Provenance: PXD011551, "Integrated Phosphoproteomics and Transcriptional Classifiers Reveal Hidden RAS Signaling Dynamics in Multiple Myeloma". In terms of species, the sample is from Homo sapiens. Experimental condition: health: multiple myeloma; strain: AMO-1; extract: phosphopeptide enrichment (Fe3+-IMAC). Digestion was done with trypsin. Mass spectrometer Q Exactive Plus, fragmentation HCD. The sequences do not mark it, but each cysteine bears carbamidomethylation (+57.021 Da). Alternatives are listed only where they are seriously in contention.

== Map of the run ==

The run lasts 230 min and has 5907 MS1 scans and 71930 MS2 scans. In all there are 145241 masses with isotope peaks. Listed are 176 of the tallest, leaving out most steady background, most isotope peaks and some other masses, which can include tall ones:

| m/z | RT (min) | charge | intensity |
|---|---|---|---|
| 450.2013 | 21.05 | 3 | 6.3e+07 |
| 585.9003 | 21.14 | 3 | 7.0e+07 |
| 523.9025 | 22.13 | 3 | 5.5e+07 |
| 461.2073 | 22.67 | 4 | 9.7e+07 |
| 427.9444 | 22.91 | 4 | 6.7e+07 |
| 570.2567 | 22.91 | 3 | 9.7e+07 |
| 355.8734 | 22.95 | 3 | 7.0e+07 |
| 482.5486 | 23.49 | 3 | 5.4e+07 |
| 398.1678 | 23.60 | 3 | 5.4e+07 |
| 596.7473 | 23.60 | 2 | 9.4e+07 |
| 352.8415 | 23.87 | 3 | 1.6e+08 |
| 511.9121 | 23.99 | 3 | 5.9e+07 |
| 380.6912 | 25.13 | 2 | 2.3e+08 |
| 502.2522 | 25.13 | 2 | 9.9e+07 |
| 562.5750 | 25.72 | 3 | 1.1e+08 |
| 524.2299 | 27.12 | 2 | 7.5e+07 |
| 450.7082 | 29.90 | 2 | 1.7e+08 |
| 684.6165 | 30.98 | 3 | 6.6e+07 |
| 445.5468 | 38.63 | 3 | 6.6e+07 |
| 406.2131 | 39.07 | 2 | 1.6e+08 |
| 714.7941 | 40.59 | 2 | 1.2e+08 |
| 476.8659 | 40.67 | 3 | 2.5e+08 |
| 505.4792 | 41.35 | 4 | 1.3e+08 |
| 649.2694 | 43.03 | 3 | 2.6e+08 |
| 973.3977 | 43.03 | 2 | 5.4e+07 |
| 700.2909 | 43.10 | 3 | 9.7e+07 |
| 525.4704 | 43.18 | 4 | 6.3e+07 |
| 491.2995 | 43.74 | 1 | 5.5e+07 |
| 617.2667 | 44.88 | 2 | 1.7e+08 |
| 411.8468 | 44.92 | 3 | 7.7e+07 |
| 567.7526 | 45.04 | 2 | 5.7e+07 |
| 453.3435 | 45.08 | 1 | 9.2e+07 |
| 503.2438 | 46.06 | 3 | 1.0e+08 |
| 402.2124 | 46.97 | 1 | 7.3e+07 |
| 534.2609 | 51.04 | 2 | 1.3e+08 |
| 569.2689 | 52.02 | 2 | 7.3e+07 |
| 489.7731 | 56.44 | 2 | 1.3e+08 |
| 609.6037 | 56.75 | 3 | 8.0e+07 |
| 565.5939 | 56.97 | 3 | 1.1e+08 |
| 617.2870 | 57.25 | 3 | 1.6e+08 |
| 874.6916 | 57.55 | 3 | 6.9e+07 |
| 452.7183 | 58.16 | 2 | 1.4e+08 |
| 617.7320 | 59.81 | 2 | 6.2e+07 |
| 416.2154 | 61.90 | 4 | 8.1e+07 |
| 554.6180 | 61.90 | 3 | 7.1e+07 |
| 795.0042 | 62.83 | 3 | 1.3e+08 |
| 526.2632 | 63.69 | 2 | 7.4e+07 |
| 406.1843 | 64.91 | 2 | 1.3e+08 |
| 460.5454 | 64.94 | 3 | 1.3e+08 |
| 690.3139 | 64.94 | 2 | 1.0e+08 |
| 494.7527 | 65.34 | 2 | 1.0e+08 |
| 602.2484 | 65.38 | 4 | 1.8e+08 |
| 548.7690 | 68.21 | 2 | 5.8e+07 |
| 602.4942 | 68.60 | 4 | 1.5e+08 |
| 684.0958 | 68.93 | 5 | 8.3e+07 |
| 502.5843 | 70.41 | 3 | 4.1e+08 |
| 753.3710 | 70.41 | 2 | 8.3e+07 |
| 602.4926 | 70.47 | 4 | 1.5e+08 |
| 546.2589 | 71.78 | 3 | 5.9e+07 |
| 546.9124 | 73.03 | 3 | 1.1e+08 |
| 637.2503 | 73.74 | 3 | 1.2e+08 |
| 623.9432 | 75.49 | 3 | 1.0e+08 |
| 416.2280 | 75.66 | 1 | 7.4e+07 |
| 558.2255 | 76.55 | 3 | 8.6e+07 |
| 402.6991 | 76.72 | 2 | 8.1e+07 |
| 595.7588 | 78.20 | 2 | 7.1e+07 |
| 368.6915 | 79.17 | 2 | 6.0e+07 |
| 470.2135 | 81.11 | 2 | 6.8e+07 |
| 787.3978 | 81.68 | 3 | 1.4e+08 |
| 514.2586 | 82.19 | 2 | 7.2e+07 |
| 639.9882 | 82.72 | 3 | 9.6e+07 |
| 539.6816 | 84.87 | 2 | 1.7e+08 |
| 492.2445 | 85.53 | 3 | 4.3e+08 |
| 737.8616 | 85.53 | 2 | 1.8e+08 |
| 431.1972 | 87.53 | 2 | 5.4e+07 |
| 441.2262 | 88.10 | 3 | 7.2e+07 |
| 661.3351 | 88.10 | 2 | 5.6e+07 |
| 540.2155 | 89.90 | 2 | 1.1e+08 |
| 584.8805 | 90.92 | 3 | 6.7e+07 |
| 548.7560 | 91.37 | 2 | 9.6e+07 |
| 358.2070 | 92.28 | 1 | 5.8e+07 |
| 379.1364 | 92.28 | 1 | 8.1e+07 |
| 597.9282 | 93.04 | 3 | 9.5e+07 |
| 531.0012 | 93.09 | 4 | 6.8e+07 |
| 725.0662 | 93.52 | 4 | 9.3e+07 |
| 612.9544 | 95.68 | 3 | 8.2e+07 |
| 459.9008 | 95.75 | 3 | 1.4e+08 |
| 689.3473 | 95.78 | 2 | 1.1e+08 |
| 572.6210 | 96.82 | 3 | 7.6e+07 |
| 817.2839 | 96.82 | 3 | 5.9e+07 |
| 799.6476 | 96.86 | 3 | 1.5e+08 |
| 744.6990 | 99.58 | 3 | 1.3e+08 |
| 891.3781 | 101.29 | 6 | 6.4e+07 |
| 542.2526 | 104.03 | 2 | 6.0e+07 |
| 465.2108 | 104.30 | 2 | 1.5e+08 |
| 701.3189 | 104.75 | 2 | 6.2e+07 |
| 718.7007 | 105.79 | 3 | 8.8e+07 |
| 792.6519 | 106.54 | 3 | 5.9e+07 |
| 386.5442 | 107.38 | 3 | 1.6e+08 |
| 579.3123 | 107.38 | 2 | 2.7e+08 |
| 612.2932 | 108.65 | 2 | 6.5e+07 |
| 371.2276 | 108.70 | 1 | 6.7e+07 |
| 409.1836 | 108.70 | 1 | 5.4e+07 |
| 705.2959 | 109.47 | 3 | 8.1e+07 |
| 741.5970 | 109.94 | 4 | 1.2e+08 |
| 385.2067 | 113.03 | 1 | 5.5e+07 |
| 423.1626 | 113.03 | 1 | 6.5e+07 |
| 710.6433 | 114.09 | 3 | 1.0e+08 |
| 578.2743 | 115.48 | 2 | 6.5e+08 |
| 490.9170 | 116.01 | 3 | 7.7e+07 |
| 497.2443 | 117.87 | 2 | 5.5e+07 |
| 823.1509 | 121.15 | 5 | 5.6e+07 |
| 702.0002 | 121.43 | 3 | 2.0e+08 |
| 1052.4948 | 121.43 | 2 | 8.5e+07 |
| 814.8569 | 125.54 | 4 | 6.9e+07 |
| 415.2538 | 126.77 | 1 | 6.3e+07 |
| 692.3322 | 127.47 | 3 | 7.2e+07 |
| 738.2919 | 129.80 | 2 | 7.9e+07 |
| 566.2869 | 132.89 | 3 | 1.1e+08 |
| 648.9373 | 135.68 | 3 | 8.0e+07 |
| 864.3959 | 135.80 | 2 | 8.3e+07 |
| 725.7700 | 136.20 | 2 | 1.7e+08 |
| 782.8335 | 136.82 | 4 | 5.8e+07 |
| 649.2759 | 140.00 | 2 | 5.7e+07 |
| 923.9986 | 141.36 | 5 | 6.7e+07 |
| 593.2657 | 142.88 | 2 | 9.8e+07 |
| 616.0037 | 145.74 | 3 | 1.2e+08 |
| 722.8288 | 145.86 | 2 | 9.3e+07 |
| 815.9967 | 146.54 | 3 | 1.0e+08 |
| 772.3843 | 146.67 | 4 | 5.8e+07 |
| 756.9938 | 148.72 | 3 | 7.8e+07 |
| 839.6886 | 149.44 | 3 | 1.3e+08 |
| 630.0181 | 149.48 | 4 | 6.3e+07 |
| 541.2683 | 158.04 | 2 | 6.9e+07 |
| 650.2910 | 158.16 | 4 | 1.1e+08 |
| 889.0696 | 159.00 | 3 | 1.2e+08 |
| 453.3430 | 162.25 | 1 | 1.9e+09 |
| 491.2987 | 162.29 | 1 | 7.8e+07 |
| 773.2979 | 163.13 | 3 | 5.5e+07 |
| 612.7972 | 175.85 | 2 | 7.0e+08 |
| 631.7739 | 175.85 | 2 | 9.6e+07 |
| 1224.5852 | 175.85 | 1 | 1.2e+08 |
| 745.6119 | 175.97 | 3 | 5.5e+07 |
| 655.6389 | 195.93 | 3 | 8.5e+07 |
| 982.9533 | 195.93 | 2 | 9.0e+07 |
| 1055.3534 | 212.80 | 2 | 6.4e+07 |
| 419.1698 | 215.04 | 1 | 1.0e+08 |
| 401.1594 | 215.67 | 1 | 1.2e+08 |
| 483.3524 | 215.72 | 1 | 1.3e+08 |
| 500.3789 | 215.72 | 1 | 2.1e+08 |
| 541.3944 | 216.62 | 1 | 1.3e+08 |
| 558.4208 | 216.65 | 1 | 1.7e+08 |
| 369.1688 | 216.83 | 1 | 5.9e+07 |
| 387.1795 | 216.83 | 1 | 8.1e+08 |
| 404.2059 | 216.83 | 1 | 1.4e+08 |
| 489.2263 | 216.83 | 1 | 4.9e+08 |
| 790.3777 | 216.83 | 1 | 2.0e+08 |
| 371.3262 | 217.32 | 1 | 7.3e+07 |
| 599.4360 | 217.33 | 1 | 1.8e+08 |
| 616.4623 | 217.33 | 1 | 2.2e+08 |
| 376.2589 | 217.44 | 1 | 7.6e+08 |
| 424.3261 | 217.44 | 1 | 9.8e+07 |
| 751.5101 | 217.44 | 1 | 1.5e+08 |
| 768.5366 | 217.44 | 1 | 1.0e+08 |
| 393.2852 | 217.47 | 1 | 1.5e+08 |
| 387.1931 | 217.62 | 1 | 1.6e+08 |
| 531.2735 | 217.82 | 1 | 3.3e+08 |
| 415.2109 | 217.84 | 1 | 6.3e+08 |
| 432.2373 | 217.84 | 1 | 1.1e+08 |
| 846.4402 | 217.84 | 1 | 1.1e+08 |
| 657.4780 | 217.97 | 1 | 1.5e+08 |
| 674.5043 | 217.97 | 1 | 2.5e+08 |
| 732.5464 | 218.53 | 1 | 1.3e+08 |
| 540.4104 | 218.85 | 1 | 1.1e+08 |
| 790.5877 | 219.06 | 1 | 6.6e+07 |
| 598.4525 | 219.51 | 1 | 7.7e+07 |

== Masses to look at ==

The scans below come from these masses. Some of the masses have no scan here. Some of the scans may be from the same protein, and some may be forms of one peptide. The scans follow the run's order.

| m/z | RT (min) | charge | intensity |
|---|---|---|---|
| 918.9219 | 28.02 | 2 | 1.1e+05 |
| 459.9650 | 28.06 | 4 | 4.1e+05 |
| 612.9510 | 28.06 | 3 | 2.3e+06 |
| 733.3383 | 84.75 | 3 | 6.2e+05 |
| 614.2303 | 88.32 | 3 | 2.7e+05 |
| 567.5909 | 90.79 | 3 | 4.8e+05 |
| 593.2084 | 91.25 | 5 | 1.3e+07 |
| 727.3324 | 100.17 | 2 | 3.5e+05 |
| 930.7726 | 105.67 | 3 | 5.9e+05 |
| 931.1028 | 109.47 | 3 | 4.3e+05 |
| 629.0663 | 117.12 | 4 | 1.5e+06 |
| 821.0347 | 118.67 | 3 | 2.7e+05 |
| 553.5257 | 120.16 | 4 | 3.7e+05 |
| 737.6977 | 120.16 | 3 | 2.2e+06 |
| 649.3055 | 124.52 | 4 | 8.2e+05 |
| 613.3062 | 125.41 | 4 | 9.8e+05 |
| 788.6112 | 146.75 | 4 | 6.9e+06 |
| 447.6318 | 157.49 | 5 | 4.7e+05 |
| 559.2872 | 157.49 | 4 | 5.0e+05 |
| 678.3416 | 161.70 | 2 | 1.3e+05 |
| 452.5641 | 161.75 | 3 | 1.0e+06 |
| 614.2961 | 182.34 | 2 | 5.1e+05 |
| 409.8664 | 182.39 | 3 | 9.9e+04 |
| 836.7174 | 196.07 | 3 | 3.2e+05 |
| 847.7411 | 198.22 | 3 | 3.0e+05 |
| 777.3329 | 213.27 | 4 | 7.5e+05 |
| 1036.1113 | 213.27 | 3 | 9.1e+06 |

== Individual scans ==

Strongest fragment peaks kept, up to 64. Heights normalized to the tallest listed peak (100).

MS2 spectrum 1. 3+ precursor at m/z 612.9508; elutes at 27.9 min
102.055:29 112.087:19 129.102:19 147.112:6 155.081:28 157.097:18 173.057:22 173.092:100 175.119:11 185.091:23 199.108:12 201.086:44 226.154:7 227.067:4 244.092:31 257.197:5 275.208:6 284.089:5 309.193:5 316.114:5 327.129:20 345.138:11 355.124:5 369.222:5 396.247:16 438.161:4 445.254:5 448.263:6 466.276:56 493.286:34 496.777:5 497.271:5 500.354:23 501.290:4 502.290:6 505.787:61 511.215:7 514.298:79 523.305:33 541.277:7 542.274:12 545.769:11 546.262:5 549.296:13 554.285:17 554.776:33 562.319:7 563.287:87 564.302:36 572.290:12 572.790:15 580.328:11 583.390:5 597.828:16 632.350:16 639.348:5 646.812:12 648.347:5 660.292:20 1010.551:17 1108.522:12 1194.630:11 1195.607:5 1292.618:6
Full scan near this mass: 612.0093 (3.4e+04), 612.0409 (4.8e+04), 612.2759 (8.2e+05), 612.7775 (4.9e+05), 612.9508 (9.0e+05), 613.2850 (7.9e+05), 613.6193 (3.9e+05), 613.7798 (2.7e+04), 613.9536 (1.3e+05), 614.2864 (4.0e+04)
Interpretation: AEDGATPSPSNET(+79.97)PKKK
P(correct): 95%
Could also be: -
Protein: Myristoylated alanine-rich C-kinase substrate (MARCKS, P29966)
Peak assignments:
ion	m/z
E immonium	102.055
y1-18	129.102
y1	147.112
a2	173.092
b2	201.086
int DGA	244.092
y2-18	257.197
y2	275.208
b3	316.114
int DGAT	345.138
b4-18	355.124
y4	500.354
y9-98(2+)	505.787
y9-18(2+)	545.769
y9-17(2+)	546.262
y10-98(2+)	549.296
y9(2+)	554.776
y5-98	583.390
y11-98(2+)	597.828
y11(2+)	646.812
y12-98(2+)	648.347
y9-98	1010.551
y9	1108.522
y11-98	1194.630
y11	1292.618

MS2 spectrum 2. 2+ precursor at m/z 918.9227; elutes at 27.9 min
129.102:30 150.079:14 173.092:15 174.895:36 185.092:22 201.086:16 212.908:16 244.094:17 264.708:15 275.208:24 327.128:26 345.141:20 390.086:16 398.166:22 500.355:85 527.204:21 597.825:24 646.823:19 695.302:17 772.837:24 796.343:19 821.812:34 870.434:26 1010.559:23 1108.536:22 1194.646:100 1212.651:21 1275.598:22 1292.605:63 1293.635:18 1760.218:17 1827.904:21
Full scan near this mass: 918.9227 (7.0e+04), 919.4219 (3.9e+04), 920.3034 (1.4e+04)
Same neutral mass as scan 1, at another charge and at about the same time. Shared peaks include that scan's b2, y2, y4, y9, y11 and y11(2+).
Interpretation: AEDGATPSPSNET(+79.97)PKKK
P(correct): 75%
Could also be: AEDGATPSPS(+79.97)NETPKKK 15%
Protein: Myristoylated alanine-rich C-kinase substrate (MARCKS, P29966)
Peak assignments, assuming the first:
ion	m/z
y1-18	129.102
a2	173.092
int PS	185.092
b2	201.086
int NE	244.094
y2	275.208
int DGAT	345.141
y4	500.355
b6-18	527.204
y11-98(2+)	597.825
y11(2+)	646.823
y9-98	1010.559
y9	1108.536
y11-98	1194.646
y11-17	1275.598
y11	1292.605

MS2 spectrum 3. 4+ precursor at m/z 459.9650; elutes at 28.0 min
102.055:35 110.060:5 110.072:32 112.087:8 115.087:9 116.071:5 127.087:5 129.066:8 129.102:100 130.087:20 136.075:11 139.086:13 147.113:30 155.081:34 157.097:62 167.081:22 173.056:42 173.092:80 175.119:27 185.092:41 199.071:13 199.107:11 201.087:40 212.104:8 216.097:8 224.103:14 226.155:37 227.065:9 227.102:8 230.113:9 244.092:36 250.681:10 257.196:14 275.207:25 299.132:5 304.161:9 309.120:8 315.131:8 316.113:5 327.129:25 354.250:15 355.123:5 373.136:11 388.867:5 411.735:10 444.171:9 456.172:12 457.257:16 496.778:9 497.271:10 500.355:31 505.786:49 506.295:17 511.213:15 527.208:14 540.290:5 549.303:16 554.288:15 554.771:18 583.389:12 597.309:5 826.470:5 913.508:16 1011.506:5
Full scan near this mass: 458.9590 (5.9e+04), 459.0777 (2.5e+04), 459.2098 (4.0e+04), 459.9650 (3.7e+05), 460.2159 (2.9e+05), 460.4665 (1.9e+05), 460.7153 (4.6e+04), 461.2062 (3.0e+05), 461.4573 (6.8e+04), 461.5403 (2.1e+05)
The same neutral mass as scan 1, in a different charge state and at about the same time. Shared peaks include that scan's b2, b3, y1, y2, y4 and y9(2+).
Interpretation: AEDGATPSPSNET(+79.97)PKKK
P(correct): 95%
Could also be: -
Protein: Myristoylated alanine-rich C-kinase substrate (MARCKS, P29966)
Peak assignments:
ion	m/z
E immonium	102.055
y1-18	129.102
y1-17	130.087
y1	147.113
a2	173.092
b2	201.087
int GAT-18	212.104
int GAT	230.113
int DGA	244.092
y4(2+)	250.681
y2-18	257.196
y2	275.207
int PSN	299.132
b3	316.113
int PKK	354.250
b4-18	355.123
b4	373.136
b5	444.171
y8-98(2+)	457.257
y4	500.355
y9-98(2+)	505.786
b6-18	527.208
y10-98(2+)	549.303
y9(2+)	554.771
y5-98	583.389
y7-98	826.470
y8-98	913.508

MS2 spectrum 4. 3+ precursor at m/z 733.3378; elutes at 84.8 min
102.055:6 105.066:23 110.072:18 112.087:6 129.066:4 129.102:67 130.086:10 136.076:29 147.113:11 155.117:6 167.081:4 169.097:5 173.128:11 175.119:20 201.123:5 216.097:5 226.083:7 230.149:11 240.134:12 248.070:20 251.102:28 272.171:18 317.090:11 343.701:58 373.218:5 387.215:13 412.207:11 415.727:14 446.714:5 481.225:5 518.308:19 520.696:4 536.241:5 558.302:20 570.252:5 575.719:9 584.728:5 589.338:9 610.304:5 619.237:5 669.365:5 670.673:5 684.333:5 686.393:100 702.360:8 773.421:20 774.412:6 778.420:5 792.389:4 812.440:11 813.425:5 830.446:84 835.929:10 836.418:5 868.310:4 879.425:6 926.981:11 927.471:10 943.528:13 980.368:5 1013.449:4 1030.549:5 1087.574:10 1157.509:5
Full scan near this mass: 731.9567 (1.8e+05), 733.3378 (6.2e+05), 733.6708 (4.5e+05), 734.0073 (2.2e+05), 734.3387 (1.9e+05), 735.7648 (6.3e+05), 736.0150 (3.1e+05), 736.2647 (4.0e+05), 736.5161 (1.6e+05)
Interpretation: SCS(+79.97)IDRSPGAGSLGSPASQRK
P(correct): 95%
Could also be: -
Protein: LIM domain kinase 1 (LIMK1, P53667)
Peak assignments:
ion	m/z
R-17 immonium	112.087
int GA	129.066
y1-18	129.102
y1-17	130.086
y1	147.113
int PA	169.097
int SL-28	173.128
int SL	201.123
int SQ	216.097
b2	248.070
b3-98	317.090
y6(2+)	343.701
y7(2+)	387.215
y8(2+)	415.727
y4	518.308
b9(2+)	520.696
b11-18(2+)	575.719
b11(2+)	584.728
y5	589.338
b12-18(2+)	619.237
y6-17	669.365
y6	686.393
y7	773.421
y16(2+)	778.420
y8-18	812.440
y8-17	813.425
y8	830.446
y17(2+)	835.929
b7-18	868.310
y19-98(2+)	926.981
y9	943.528
b10-98	1013.449
y10	1030.549
y11	1087.574
b12-98	1157.509

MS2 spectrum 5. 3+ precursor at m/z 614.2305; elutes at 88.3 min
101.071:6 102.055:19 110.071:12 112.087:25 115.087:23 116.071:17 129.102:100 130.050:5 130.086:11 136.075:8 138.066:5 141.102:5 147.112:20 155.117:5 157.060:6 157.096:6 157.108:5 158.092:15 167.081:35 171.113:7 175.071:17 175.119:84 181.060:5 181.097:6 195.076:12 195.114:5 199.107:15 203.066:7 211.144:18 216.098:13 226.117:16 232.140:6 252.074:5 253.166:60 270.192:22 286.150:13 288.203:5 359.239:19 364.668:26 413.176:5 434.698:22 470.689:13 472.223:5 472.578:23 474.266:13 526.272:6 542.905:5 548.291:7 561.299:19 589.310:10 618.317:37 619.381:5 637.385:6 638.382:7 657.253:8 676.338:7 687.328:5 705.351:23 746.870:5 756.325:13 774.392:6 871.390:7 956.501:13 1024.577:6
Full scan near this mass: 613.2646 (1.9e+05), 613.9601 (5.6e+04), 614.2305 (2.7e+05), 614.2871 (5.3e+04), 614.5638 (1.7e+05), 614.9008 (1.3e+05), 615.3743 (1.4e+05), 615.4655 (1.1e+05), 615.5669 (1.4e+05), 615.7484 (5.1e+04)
Interpretation: DSGRGDS(+79.97)VS(+79.97)DSGSDALR
P(correct): 90%
Could also be: -
Protein: Programmed cell death protein 4 (PDCD4, Q53EL6)
Peak assignments:
ion	m/z
R-17 immonium	112.087
y1-18	157.108
y1-17	158.092
a2	175.071
y1	175.119
b2	203.066
y2-18	270.192
y2	288.203
y3	359.239
y4	474.266
y5	561.299
y6	618.317
b7-98	657.253
y7	705.351
b8-98	756.325

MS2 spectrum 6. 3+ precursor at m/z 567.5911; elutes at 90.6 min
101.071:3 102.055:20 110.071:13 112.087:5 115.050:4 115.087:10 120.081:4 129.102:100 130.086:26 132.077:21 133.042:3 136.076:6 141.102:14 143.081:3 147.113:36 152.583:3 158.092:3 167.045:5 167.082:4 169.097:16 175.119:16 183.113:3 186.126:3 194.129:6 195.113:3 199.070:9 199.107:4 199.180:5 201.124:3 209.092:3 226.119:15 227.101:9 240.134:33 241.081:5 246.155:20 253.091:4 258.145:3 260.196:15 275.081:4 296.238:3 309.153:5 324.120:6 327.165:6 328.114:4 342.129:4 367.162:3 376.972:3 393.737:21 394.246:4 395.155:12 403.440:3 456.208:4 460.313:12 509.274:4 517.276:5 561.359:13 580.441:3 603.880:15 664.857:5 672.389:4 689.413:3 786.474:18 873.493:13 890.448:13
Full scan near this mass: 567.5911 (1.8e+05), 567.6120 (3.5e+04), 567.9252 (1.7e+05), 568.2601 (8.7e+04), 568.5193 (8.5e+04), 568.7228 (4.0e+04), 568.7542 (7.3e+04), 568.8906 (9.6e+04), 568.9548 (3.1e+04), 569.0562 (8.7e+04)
Interpretation: NCS(+79.97)EEKSPQTSILK
P(correct): 85%
Could also be: NCSEEKS(+79.97)PQTSILK 15%
Protein: RING finger protein 214 (RNF214, Q8ND24)
Peak assignments, assuming the first:
ion	m/z
Q immonium	101.071
E immonium	102.055
y1-18	129.102
y1-17	130.086
C(cam) immonium	133.042
y1	147.113
y2	260.196
b2	275.081
int PQT-18	309.153
int PQT	327.165
y7(2+)	393.737
y4	460.313
y5	561.359
y12-98(2+)	664.857
y6-17	672.389
y6	689.413
y7	786.474
y8	873.493

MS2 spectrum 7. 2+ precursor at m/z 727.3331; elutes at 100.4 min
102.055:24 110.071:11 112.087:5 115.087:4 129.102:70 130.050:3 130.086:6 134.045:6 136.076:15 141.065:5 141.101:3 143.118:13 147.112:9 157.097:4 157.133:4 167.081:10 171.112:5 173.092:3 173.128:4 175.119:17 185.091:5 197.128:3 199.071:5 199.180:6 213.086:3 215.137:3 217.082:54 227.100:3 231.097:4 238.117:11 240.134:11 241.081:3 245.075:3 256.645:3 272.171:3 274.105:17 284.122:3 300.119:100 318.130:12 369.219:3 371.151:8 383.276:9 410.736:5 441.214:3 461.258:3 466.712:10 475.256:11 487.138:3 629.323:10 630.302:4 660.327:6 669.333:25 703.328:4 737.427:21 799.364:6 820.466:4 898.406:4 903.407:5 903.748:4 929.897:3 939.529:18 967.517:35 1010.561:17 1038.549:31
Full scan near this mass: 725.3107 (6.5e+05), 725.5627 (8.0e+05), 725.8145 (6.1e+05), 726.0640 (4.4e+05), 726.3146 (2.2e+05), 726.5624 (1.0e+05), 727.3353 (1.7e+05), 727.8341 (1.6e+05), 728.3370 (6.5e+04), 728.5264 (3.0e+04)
Interpretation: LIRGPAETEATT(+79.97)D
P(correct): 85%
Could also be: LIRGPAETEAT(+79.97)TD 10%
Protein: Twinfilin-1 (TWF1, Q12792)
Peak assignments, assuming the first:
ion	m/z
E immonium	102.055
R-17 immonium	112.087
y1	134.045
a2	199.180
y2-98	217.082
y3-98	318.130
b7(2+)	369.219
b3	383.276
b8-18(2+)	410.736
b9-18(2+)	475.256
y4	487.138
b7	737.427
b8-18	820.466
a9	939.529
b9	967.517
a10	1010.561
b10	1038.549

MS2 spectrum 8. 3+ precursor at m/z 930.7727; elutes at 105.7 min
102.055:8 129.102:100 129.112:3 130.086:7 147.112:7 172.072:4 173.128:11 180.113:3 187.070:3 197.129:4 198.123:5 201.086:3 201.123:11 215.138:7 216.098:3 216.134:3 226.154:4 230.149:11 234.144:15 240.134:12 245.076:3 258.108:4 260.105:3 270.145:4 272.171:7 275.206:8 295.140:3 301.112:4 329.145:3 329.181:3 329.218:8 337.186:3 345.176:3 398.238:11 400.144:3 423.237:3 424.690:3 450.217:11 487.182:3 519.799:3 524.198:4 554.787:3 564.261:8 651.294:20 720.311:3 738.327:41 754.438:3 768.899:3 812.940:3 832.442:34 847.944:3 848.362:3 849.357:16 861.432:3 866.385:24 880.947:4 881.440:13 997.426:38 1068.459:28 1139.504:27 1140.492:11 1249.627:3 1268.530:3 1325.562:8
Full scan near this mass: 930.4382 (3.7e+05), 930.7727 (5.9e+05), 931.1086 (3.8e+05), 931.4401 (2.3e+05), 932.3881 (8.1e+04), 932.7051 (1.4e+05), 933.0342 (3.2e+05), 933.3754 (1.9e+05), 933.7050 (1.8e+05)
Interpretation: VTKS(+79.97)PQKSTVLTNGEAAMQSSNSESK at M+1
P(correct): 65%
Could also be: VTKS(+79.97)PQKSTVLTN(+0.98)GEAAMQSSNSESK 20%; VTKSPQKS(+79.97)TVLTNGEAAMQSSNSESK at M+1 10%
Protein: ATP-dependent RNA helicase DDX18 (DDX18, Q9NVP1)
Peak assignments, assuming the first:
ion	m/z
E immonium	102.055
y1-18	129.102
y1-17	130.086
y1	147.112
int NG	172.072
a2	173.128
int GE	187.070
int LT-18	197.129
int EA	201.086
b2	201.123
int LT	215.138
int TN	216.098
y2-18	216.134
int TK	230.149
y2	234.144
int GEA	258.108
int MQ	260.105
int NGE	301.112
int GEAA	329.145
int LTN	329.181
b3	329.218
y3-18	345.176
b4-98	398.238
y8-18(2+)	424.690
y4	450.217
b10-98(2+)	519.799
y5	564.261
y6	651.294
y14(2+)	720.311
y7	738.327
y8-17	849.357
b16(2+)	861.432
y8	866.385
y9	997.426
y10	1068.459
y11	1139.504
y12	1268.530
y13	1325.562

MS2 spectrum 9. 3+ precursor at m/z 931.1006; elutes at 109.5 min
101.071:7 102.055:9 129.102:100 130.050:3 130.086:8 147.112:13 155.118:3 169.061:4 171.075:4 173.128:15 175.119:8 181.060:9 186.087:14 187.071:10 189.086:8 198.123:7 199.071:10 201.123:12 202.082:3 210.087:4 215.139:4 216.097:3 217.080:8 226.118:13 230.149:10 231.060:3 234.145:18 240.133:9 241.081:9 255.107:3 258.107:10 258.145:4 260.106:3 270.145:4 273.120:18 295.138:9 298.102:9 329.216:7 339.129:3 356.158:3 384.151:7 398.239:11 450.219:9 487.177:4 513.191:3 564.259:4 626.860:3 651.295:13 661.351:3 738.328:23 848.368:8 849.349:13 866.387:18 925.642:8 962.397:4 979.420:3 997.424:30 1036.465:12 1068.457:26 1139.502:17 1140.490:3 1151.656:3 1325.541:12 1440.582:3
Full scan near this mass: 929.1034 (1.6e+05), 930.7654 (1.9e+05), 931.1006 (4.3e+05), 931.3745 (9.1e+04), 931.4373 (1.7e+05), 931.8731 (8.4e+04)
Interpretation: VTKS(+79.97)PQKSTVLTN(+0.98)GEAAMQSSNSESK at M+1
P(correct): 90%
Could also be: -
Protein: ATP-dependent RNA helicase DDX18 (DDX18, Q9NVP1)
Peak assignments:
ion	m/z
Q immonium	101.071
E immonium	102.055
y1-18	129.102
y1-17	130.086
y1	147.112
int GE-18	169.061
int ST-18	171.075
a2	173.128
int GE	187.071
int ST	189.086
int PQ-28	198.123
int TN(+0.98)-18	199.071
b2	201.123
int SN	202.082
int LT	215.139
int QS	216.097
int TN(+0.98)	217.080
int PQ	226.118
int TK	230.149
y2	234.145
int GEA	258.107
int MQ	260.106
b3	329.216
b4-98	398.239
y4	450.219
y5	564.259
b12-98(2+)	626.860
y6	651.295
y7	738.328
y8-18	848.368
y8-17	849.349
y8	866.387
y9-18	979.420
y9	997.424
y10	1068.457
y11	1139.502
b11-98	1151.656
y13	1325.541
y14	1440.582

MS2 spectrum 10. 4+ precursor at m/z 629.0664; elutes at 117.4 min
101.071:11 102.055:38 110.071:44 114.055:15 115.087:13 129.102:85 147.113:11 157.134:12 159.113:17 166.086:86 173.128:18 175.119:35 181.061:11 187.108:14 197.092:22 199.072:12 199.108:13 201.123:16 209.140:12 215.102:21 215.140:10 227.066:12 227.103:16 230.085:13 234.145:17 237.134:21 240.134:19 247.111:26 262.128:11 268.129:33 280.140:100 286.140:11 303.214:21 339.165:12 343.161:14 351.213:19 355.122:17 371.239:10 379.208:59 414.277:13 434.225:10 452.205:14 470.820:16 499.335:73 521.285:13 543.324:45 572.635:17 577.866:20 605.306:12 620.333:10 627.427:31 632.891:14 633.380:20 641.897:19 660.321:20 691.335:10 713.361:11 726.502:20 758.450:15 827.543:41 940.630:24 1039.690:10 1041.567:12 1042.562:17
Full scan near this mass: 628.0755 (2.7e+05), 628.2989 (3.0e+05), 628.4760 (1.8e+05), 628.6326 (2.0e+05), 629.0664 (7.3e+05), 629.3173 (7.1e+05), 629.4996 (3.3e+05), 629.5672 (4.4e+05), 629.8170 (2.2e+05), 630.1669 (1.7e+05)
Interpretation: AAHVPENS(+79.97)DTEQDVLTVKPVRK
P(correct): 75%
Could also be: AAHVPENSDT(+79.97)EQDVLTVKPVRK 20%
Protein: Zinc finger protein 106 (ZNF106, Q9H2Y7)
Peak assignments, assuming the first:
ion	m/z
Q immonium	101.071
E immonium	102.055
H immonium	110.071
a2	115.087
y1-18	129.102
y1	147.113
int TV-28	173.128
int DV-28	187.108
int PE-28	199.108
int TV	201.123
int HV-28	209.140
int DV	215.102
int LT	215.140
int PE	227.103
int HV	237.134
b3-18	262.128
b3	280.140
y2	303.214
int QDV	343.161
a4	351.213
b4	379.208
y7(2+)	414.277
b9-98(2+)	452.205
y8(2+)	470.820
y4	499.335
y10(2+)	577.866
b6	605.306
y5	627.427
y11-18(2+)	632.891
y11-17(2+)	633.380
y11(2+)	641.897
y6	726.502
y7	827.543
y8	940.630
y9	1039.690

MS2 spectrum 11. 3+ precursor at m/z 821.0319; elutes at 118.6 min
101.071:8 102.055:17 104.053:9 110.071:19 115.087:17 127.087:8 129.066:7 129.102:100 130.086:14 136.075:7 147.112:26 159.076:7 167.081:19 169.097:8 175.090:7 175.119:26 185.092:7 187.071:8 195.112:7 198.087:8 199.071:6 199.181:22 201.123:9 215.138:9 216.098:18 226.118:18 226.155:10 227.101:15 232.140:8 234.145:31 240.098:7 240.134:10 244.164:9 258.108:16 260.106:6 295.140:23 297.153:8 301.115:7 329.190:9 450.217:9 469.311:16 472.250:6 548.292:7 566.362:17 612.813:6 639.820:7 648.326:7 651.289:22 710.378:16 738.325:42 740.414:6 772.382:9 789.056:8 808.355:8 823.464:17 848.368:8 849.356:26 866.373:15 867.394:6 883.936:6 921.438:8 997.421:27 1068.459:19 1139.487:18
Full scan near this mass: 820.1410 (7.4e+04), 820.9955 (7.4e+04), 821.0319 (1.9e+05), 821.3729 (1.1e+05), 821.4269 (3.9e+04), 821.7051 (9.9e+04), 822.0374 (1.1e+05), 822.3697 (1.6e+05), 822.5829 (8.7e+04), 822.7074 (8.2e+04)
Interpretation: S(+79.97)PQKSTVLTNGEAAMQSSNSESK
P(correct): 70%
Could also be: SPQKS(+79.97)TVLTNGEAAMQSSNSESK 15%; SPQKST(+79.97)VLTNGEAAMQSSNSESK 5%
Protein: ATP-dependent RNA helicase DDX18 (DDX18, Q9NVP1)
Peak assignments, assuming the first:
ion	m/z
Q immonium	101.071
E immonium	102.055
M immonium	104.053
y1-18	129.102
y1-17	130.086
y1	147.112
int GE-28	159.076
b2-98	167.081
int GE	187.071
int TN-18	198.087
int TV	201.123
int LT	215.138
int TN	216.098
int PQ	226.118
y2	234.145
int GEA-18	240.098
int GEA	258.108
int MQ	260.106
b3-98	295.140
int NGE	301.115
y4	450.217
b11-98(2+)	548.292
b12-98(2+)	612.813
b13-98(2+)	648.326
y6	651.289
b7-98	710.378
y7	738.325
b7	808.355
b8-98	823.464
y8-18	848.368
y8-17	849.356
y8	866.373
b8	921.438
y9	997.421
y10	1068.459
y11	1139.487

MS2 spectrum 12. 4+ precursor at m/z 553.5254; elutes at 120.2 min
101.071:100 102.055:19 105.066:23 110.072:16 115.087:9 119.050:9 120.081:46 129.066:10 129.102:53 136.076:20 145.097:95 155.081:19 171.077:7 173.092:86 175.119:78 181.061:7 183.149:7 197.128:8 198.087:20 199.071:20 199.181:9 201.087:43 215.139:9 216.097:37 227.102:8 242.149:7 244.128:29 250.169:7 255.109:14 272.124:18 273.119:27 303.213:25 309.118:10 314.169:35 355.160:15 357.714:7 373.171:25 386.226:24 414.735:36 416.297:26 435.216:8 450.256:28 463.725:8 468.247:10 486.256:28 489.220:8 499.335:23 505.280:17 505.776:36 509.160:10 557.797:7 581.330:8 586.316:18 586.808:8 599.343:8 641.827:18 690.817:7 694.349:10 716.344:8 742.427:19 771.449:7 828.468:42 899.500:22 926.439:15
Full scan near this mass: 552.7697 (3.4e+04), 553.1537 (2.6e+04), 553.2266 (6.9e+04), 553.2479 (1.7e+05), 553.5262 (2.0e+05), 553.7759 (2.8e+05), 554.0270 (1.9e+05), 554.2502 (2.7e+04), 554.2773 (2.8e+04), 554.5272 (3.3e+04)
Interpretation: TAAELLQSQGSQAGGSQT(+79.97)LKR
P(correct): 85%
Could also be: TAAELLQSQGSQAGGS(+79.97)QTLKR 15%
Protein: Septin-6 (SEPTIN6, Q14141)
Peak assignments, assuming the first:
ion	m/z
Q immonium	101.071
E immonium	102.055
int AG	129.066
a2	145.097
b2-18	155.081
b2	173.092
y1	175.119
int QS-18	198.087
int AE	201.087
int QS	216.097
int LQ	242.149
b3	244.128
y4-98(2+)	250.169
int SQG-18	255.109
int AAE	272.124
int SQG	273.119
y2	303.213
int AEL	314.169
b4-18	355.160
y6-98(2+)	357.714
b4	373.171
y7-98(2+)	386.226
y8-98(2+)	414.735
y3	416.297
y7(2+)	435.216
y9-98(2+)	450.256
y8(2+)	463.725
b5-18	468.247
b5	486.256
y4-98	499.335
y11-98(2+)	557.797
b6-18	581.330
y12-98(2+)	586.316
b6	599.343
y13-17(2+)	690.817
y7-98	771.449
y8-98	828.468
y9-98	899.500
y8	926.439

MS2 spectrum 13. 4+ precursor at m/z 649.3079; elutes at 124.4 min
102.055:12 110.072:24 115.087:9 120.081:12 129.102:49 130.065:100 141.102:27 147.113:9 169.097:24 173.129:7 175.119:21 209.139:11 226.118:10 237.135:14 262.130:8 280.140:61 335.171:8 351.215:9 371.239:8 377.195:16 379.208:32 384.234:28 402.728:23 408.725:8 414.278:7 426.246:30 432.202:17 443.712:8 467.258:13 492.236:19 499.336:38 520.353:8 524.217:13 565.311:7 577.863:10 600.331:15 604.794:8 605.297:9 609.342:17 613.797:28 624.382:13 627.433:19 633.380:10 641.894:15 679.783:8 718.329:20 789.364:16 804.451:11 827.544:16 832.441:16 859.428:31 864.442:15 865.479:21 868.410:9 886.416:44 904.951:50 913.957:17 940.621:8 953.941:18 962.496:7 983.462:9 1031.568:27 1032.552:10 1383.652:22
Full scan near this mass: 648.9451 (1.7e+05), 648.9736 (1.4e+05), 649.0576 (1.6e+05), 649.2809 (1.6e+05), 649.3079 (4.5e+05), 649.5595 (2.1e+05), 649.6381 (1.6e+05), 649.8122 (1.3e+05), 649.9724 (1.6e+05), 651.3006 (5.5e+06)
Interpretation: AAHVPENS(+79.97)DT(+79.97)EQDVLTVKPVRK at M+1
P(correct): 95%
Could also be: -
Protein: Zinc finger protein 106 (ZNF106, Q9H2Y7)
Peak assignments:
ion	m/z
E immonium	102.055
H immonium	110.072
a2	115.087
y1-18	129.102
y1	147.113
b3-18	262.130
b3	280.140
a4	351.215
b4	379.208
y7(2+)	414.278
y4	499.336
y9(2+)	520.353
y10(2+)	577.863
b6	605.297
y5	627.433
y11-17(2+)	633.380
y11(2+)	641.894
y7	827.544
y8	940.621

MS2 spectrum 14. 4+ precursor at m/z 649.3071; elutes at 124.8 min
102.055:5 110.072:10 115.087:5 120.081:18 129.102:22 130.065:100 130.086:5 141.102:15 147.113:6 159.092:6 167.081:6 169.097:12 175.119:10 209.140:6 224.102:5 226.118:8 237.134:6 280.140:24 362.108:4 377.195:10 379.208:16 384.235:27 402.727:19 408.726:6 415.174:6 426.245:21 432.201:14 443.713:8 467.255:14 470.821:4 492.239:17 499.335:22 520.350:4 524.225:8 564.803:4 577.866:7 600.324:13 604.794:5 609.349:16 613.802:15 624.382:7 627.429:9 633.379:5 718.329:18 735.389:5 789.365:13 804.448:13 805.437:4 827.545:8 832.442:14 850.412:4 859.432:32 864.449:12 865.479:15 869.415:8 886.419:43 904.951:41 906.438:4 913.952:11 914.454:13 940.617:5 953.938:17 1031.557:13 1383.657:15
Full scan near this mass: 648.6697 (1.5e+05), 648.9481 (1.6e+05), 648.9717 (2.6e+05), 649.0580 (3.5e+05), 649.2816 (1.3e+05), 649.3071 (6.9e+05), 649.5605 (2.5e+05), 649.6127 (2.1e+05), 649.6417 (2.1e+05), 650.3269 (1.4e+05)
Interpretation: AAHVPENS(+79.97)DT(+79.97)EQDVLTVKPVRK at M+1
P(correct): 85%
Could also be: another sequence or form 15%
Protein: Zinc finger protein 106 (ZNF106, Q9H2Y7)
Peak assignments:
ion	m/z
E immonium	102.055
H immonium	110.072
a2	115.087
y1-18	129.102
y1-17	130.086
y1	147.113
b3	280.140
b4	379.208
y8(2+)	470.821
y4	499.335
y9(2+)	520.350
y10(2+)	577.866
y5	627.429
y11-17(2+)	633.379
y7	827.545

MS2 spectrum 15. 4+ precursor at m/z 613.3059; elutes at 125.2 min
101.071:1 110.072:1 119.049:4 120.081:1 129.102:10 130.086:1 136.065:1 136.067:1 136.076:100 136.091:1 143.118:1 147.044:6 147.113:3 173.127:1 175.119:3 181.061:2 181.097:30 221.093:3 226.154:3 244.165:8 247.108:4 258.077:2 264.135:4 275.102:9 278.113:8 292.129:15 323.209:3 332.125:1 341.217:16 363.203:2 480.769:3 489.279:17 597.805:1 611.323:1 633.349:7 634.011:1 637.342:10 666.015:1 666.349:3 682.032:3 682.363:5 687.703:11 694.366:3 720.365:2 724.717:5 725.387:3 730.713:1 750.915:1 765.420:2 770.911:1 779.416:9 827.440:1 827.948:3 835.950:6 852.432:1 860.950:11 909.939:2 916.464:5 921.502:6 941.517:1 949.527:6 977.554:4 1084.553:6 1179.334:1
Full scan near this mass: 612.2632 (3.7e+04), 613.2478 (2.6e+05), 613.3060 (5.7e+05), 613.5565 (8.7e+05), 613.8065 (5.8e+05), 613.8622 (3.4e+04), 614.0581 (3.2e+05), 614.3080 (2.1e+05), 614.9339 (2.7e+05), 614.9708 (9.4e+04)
Interpretation: YQYGGLNSGRPVT(+79.97)PPRTANPPK
P(correct): 65%
Could also be: YQYGGLNS(+79.97)GRPVTPPRTANPPK 25%
Protein: Serine/threonine-protein phosphatase PP1-beta catalytic subunit (PPP1CB, P62140)
Peak assignments, assuming the first:
ion	m/z
Q immonium	101.071
y1-18	129.102
y1-17	130.086
Y immonium	136.076
y1	147.113
int YG	221.093
y2-18	226.154
y2	244.165
a2	264.135
b2-17	275.102
int YGG	278.113
b2	292.129
y3-18	323.209
y3	341.217
y9-17(2+)	480.769
y9(2+)	489.279
int PPRTAN	637.342
y19(3+)	666.015
y20(3+)	720.365
y16-98(2+)	835.950
y19-98(2+)	949.527
y9	977.554

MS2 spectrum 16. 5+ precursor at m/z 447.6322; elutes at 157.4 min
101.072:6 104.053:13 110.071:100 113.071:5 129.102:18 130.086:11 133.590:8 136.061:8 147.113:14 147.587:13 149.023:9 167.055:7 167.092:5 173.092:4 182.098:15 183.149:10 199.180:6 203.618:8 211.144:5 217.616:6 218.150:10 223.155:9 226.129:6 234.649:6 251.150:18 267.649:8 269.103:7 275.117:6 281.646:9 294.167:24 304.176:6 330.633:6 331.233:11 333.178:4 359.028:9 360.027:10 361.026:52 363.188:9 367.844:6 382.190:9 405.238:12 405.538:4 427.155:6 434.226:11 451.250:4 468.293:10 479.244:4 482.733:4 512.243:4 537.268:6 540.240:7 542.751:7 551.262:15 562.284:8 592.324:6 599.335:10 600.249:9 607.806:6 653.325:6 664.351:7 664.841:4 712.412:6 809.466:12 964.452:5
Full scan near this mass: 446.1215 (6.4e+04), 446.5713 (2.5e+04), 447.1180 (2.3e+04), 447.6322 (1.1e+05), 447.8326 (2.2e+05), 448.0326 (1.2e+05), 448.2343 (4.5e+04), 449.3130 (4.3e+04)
Interpretation: RHS(+79.97)AQLSSDHIIPLMHLAK
P(correct): 99%
Could also be: -
Protein: Zinc finger protein 106 (ZNF106, Q9H2Y7)
Peak assignments:
ion	m/z
Q immonium	101.072
M immonium	104.053
H immonium	110.071
y1-18	129.102
y1-17	130.086
y1	147.113
b2(2+)	147.587
b3-98(2+)	182.098
int IP-28	183.149
int IP	211.144
b4-98(2+)	217.616
y2	218.150
int HI-28	223.155
y4(2+)	234.649
int HI	251.150
b5-98(2+)	281.646
b2	294.167
b5(2+)	330.633
y3	331.233
b3-98	363.188
int LMH	382.190
y7(2+)	405.238
int SSDH	427.155
b4-98	434.226
y4	468.293
int PLMH	479.244
b9-98(2+)	482.733
b10-98(2+)	551.262
b5-98	562.284
int PLMHL	592.324
y5	599.335
b10(2+)	600.249
b11-98(2+)	607.806
b12-98(2+)	664.351
y6	712.412
y7	809.466
b9-98	964.452

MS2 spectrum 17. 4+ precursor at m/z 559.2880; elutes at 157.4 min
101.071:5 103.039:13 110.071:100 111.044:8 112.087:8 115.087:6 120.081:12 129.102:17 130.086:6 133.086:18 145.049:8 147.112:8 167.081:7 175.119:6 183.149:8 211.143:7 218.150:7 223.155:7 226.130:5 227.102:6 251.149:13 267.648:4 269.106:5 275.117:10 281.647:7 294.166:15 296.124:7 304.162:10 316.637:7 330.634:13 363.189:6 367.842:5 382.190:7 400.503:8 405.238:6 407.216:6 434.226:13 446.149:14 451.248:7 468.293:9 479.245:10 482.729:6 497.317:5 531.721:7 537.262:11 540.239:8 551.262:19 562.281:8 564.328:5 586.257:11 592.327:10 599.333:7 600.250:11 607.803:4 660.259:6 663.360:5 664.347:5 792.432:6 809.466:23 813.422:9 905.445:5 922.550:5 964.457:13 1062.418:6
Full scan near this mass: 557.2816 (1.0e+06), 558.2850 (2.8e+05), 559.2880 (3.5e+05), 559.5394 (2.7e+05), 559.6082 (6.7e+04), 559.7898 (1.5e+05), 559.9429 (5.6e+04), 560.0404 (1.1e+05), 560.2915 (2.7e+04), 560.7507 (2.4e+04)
The same neutral mass as scan 16, at another charge and at about the same time. Shared peaks include that scan's b5(2+), b10(2+), y1, y2, y4, y5, y7 and y7(2+).
Interpretation: RHS(+79.97)AQLSSDHIIPLMHLAK
P(correct): 99%
Could also be: -
Protein: Zinc finger protein 106 (ZNF106, Q9H2Y7)
Peak assignments:
ion	m/z
Q immonium	101.071
H immonium	110.071
R-17 immonium	112.087
y1-18	129.102
y1-17	130.086
y1	147.112
int IP-28	183.149
int IP	211.143
y2	218.150
int HI-28	223.155
int HI	251.149
int MH	269.106
b5-98(2+)	281.647
b2	294.166
b5(2+)	330.634
b3-98	363.189
int LMH	382.190
b10(3+)	400.503
y7(2+)	405.238
b4-98	434.226
y4	468.293
int PLMH	479.245
b9-98(2+)	482.729
b9(2+)	531.721
b10-98(2+)	551.262
b5-98	562.281
int PLMHL	592.327
y5	599.333
b10(2+)	600.250
b11-98(2+)	607.803
b5	660.259
int PLMHLA	663.360
b12-98(2+)	664.347
y7	809.466
y8	922.550
b9-98	964.457

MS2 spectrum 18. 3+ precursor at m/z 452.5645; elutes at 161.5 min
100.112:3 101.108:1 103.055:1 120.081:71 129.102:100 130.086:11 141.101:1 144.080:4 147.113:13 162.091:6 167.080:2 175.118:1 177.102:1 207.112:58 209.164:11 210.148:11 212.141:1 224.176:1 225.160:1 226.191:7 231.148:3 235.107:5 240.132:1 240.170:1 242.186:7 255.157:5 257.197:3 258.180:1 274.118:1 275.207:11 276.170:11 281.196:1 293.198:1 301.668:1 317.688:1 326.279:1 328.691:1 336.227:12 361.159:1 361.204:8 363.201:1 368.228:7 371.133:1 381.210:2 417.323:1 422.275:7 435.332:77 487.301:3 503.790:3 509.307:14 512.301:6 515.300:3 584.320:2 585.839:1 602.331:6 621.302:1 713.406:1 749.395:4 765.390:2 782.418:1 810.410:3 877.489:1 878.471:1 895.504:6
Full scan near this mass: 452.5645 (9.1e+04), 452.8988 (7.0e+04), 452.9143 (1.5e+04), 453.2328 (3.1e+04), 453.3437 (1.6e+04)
Interpretation: SFKLS(+79.97)GFSFKK
P(correct): 99%
Could also be: -
Protein: Myristoylated alanine-rich C-kinase substrate (MARCKS, P29966)
Peak assignments:
ion	m/z
K immonium	101.108
F immonium	120.081
y1-18	129.102
y1-17	130.086
y1	147.113
a2	207.112
b2	235.107
int KL	242.186
y4(2+)	255.157
y2-18	257.197
y2-17	258.180
y2	275.207
int FK	276.170
b6-98(2+)	301.668
y5(2+)	328.691
b3	363.201
y3	422.275
y4	509.307
y9-98(2+)	512.301
y10-98(2+)	585.839
b6-98	602.331
b7-98	749.395
y7-98	782.418
y8-98	895.504

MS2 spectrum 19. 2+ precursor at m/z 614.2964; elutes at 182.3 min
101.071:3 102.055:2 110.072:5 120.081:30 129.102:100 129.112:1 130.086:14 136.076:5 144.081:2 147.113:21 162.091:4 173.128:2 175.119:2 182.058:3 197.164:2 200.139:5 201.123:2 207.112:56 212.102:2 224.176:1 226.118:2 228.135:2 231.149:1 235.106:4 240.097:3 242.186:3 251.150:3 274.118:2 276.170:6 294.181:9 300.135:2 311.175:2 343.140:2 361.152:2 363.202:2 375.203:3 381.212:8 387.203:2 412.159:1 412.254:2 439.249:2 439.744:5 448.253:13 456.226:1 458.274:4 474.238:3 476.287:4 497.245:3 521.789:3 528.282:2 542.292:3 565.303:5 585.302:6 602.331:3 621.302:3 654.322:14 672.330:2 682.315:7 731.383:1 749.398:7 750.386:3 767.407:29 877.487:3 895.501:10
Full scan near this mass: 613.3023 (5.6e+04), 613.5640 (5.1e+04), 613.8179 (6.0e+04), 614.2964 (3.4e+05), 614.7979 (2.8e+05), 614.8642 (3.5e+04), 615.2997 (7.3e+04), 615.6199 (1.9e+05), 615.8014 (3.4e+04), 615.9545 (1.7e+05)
Relative to scan 18, this peptide measures about 128.09 Da lighter. Shared peaks include scan 18's b2, b3 and y1. Shifted by that mass: that scan's y3 to 294.181 (y2 here), y4 to 381.212 (y3 here).
Interpretation: SFKLS(+79.97)GFSFK
P(correct): 99%
Could also be: -
Protein: Myristoylated alanine-rich C-kinase substrate (MARCKS, P29966)
Peak assignments:
ion	m/z
F immonium	120.081
y1-18	129.102
y1-17	130.086
y1	147.113
a2	207.112
b2	235.106
int KL	242.186
y2-18	276.170
y2	294.181
b3	363.202
b7-98(2+)	375.203
y3	381.212
y8-98(2+)	448.253
b4-18	458.274
b4	476.287
y8(2+)	497.245
y9-98(2+)	521.789
y4	528.282
p-98(2+)	565.303
y5	585.302
b6-98	602.331
y6-98	654.322
b7-98	749.398
y7-98	767.407
y8-98	895.501

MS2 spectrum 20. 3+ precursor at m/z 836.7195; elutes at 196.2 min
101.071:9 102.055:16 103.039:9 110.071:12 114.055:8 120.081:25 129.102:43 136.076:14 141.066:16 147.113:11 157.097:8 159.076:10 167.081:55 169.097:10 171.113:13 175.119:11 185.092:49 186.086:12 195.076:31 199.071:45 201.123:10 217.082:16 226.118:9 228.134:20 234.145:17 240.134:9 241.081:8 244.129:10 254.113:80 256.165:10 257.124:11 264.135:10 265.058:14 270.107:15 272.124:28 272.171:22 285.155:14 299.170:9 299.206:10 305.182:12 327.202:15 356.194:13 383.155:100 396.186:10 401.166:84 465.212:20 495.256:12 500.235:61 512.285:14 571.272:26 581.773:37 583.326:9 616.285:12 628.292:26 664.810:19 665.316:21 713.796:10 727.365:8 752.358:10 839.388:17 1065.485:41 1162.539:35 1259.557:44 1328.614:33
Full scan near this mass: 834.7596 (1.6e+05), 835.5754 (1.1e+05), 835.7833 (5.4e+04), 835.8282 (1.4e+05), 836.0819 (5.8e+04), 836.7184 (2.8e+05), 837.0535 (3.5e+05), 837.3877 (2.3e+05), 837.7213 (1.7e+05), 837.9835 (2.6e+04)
Interpretation: (+42.01)-AASEVAGVVANAPS(+79.97)PPESSSLCASK
P(correct): 99%
Could also be: -
Protein: RING finger protein 214 (RNF214, Q8ND24)
Peak assignments:
ion	m/z
E immonium	102.055
b1	114.055
y1-18	129.102
int AS-18	141.066
y1	147.113
a2	157.097
int AS	159.076
b2-18	167.081
int AP	169.097
int VA	171.113
b2	185.092
int AN	186.086
int SE-18	199.071
int SL	201.123
int SE	217.082
int VAG	228.134
y2	234.145
a3	244.129
b3-18	254.113
int GVV	256.165
int ANA	257.124
int PS(+79.97)	265.058
b3	272.124
int VAN	285.155
y3	305.182
int VAGV	327.202
int VANA	356.194
b4-18	383.155
b4	401.166
y4	465.212
b5	500.235
b6	571.272
y11(2+)	581.773
y12-98(2+)	616.285
b7	628.292
y13-98(2+)	664.810
y13-98(2+) 13C	665.316
y13(2+)	713.796
b8	727.365
y7	752.358
y8	839.388
y10	1065.485
y11	1162.539

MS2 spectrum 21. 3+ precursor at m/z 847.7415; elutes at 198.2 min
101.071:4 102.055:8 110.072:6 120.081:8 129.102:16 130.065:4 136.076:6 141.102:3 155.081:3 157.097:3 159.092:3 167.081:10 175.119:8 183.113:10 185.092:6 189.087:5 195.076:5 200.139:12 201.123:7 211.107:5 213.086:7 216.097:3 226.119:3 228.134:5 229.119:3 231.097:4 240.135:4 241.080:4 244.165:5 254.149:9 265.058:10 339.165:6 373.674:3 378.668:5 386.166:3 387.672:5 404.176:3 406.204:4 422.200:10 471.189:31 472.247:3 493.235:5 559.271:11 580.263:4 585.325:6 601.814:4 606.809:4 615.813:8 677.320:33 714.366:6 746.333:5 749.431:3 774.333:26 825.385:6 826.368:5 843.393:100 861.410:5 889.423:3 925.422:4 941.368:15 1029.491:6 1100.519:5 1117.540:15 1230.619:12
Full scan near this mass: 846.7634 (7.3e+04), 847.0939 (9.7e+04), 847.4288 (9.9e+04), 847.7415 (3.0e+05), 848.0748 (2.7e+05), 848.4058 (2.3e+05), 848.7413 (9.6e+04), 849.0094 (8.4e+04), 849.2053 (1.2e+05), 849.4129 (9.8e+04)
Interpretation: TSNTLEKDLDLLASVPS(+79.97)PSSSGSR
P(correct): 99%
Could also be: -
Protein: Stromal membrane-associated protein 2 (SMAP2, Q8WU79)
Peak assignments:
ion	m/z
E immonium	102.055
int PS-28	157.097
int PS-18	167.081
y1	175.119
int PS	185.092
b2	189.087
int DL-28	201.123
int NT	216.097
int DL	229.119
int PS(+79.97)	265.058
y7(2+)	339.165
y8-98(2+)	373.674
b4-18	386.166
b4	404.176
y4	406.204
y9-98(2+)	422.200
y9(2+)	471.189
y5	493.235
b10(2+)	559.271
y6	580.263
b11-18(2+)	606.809
b11(2+)	615.813
y7	677.320
y9-98	843.393
b8	889.423
y9	941.368
y11-98	1029.491
b10	1117.540
b11	1230.619

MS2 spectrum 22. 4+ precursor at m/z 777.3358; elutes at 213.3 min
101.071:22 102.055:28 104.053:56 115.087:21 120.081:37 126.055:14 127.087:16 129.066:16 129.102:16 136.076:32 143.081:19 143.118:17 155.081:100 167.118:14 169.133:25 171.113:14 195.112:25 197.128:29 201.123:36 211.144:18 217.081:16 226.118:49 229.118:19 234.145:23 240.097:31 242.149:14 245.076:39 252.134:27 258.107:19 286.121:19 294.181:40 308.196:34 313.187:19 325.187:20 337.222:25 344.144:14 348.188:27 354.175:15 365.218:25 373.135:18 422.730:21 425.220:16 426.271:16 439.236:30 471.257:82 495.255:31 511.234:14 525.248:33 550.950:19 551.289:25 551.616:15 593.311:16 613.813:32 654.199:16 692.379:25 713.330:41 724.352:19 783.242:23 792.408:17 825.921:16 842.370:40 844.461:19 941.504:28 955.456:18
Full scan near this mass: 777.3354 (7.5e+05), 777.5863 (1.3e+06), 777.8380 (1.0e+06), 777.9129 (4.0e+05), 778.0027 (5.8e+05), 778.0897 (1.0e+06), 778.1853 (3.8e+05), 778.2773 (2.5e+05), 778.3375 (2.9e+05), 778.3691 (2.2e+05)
Interpretation: AALGLQDS(+79.97)DDEDAAVDIDEQIESMFNSK
P(correct): 90%
Could also be: -
Protein: Probable ATP-dependent RNA helicase DDX46 (DDX46, Q7L014)
Peak assignments:
ion	m/z
Q immonium	101.071
E immonium	102.055
M immonium	104.053
a2	115.087
F immonium	120.081
y1-18	129.102
b2	143.081
y2	234.145
int ALG	242.149
int DAA	258.107
b4	313.187
int DID	344.144
y3	348.188
int DEQ	373.135
b5	426.271
y4	495.255
y6	713.330
y7	842.370
y8	955.456

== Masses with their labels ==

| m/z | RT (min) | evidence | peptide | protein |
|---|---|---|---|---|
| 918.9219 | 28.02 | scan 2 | AEDGATPSPSNET(+79.97)PKKK (site uncertain) | MARCKS |
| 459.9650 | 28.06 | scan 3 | AEDGATPSPSNET(+79.97)PKKK | MARCKS |
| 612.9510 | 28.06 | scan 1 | AEDGATPSPSNET(+79.97)PKKK | MARCKS |
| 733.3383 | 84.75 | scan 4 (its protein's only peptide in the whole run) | SCS(+79.97)IDRSPGAGSLGSPASQRK | LIMK1 (rests on one peptide) |
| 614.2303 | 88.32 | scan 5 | DSGRGDS(+79.97)VS(+79.97)DSGSDALR | PDCD4 |
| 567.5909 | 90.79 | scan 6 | NCS(+79.97)EEKSPQTSILK (site uncertain) | RNF214 |
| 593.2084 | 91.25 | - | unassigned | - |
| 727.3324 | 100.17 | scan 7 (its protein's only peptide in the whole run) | LIRGPAETEATT(+79.97)D (site uncertain) | TWF1 (rests on one peptide) |
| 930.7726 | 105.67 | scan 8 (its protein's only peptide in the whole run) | VTKS(+79.97)PQKSTVLTNGEAAMQSSNSESK at M+1 (modification uncertain) | DDX18 (rests on one peptide) |
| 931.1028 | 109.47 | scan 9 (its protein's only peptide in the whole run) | VTKS(+79.97)PQKSTVLTN(+0.98)GEAAMQSSNSESK at M+1 | DDX18 (rests on one peptide) |
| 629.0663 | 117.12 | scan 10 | AAHVPENS(+79.97)DTEQDVLTVKPVRK (site uncertain) | ZNF106 |
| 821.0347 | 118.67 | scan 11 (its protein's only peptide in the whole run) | S(+79.97)PQKSTVLTNGEAAMQSSNSESK (site uncertain) | DDX18 (rests on one peptide) |
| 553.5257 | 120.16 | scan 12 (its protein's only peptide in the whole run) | TAAELLQSQGSQAGGSQT(+79.97)LKR (site uncertain) | SEPTIN6 (rests on one peptide) |
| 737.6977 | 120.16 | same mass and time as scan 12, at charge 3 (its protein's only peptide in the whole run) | TAAELLQSQGSQAGGSQT(+79.97)LKR (site uncertain) | SEPTIN6 (rests on one peptide) |
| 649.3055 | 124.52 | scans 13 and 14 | AAHVPENS(+79.97)DT(+79.97)EQDVLTVKPVRK at M+1 | ZNF106 |
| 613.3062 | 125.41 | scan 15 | YQYGGLNSGRPVT(+79.97)PPRTANPPK (site uncertain) | PPP1CB |
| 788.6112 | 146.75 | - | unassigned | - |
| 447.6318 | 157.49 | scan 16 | RHS(+79.97)AQLSSDHIIPLMHLAK | ZNF106 |
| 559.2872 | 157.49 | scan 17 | RHS(+79.97)AQLSSDHIIPLMHLAK | ZNF106 |
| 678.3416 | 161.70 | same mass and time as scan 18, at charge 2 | SFKLS(+79.97)GFSFKK | MARCKS |
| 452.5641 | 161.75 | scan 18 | SFKLS(+79.97)GFSFKK | MARCKS |
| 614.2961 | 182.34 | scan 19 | SFKLS(+79.97)GFSFK | MARCKS |
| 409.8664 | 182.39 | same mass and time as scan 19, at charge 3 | SFKLS(+79.97)GFSFK | MARCKS |
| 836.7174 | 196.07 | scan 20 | (+42.01)-AASEVAGVVANAPS(+79.97)PPESSSLCASK | RNF214 |
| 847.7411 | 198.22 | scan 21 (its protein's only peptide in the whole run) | TSNTLEKDLDLLASVPS(+79.97)PSSSGSR | SMAP2 (rests on one peptide) |
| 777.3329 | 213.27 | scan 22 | AALGLQDS(+79.97)DDEDAAVDIDEQIESMFNSK | DDX46 |
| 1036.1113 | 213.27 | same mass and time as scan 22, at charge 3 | AALGLQDS(+79.97)DDEDAAVDIDEQIESMFNSK | DDX46 |

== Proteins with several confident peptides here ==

- Scans 1, 2, 3, 18 and 19: 3 peptides of Myristoylated alanine-rich C-kinase substrate (MARCKS, P29966). These scans cover residues 138-154 and 163-173 of its 332 residues.
- Scans 6 and 20: 2 peptides of RING finger protein 214 (RNF214, Q8ND24). These scans cover residues 2-26 and 148-161 of its 703 residues.
- Scans 8, 9 and 11: 2 peptides of ATP-dependent RNA helicase DDX18 (DDX18, Q9NVP1). These scans cover residues 83-108 of its 670 residues.
- Scans 10, 13, 14, 16 and 17: 2 peptides of Zinc finger protein 106 (ZNF106, Q9H2Y7). These scans cover residues 935-953 and 1363-1384 of its 1883 residues.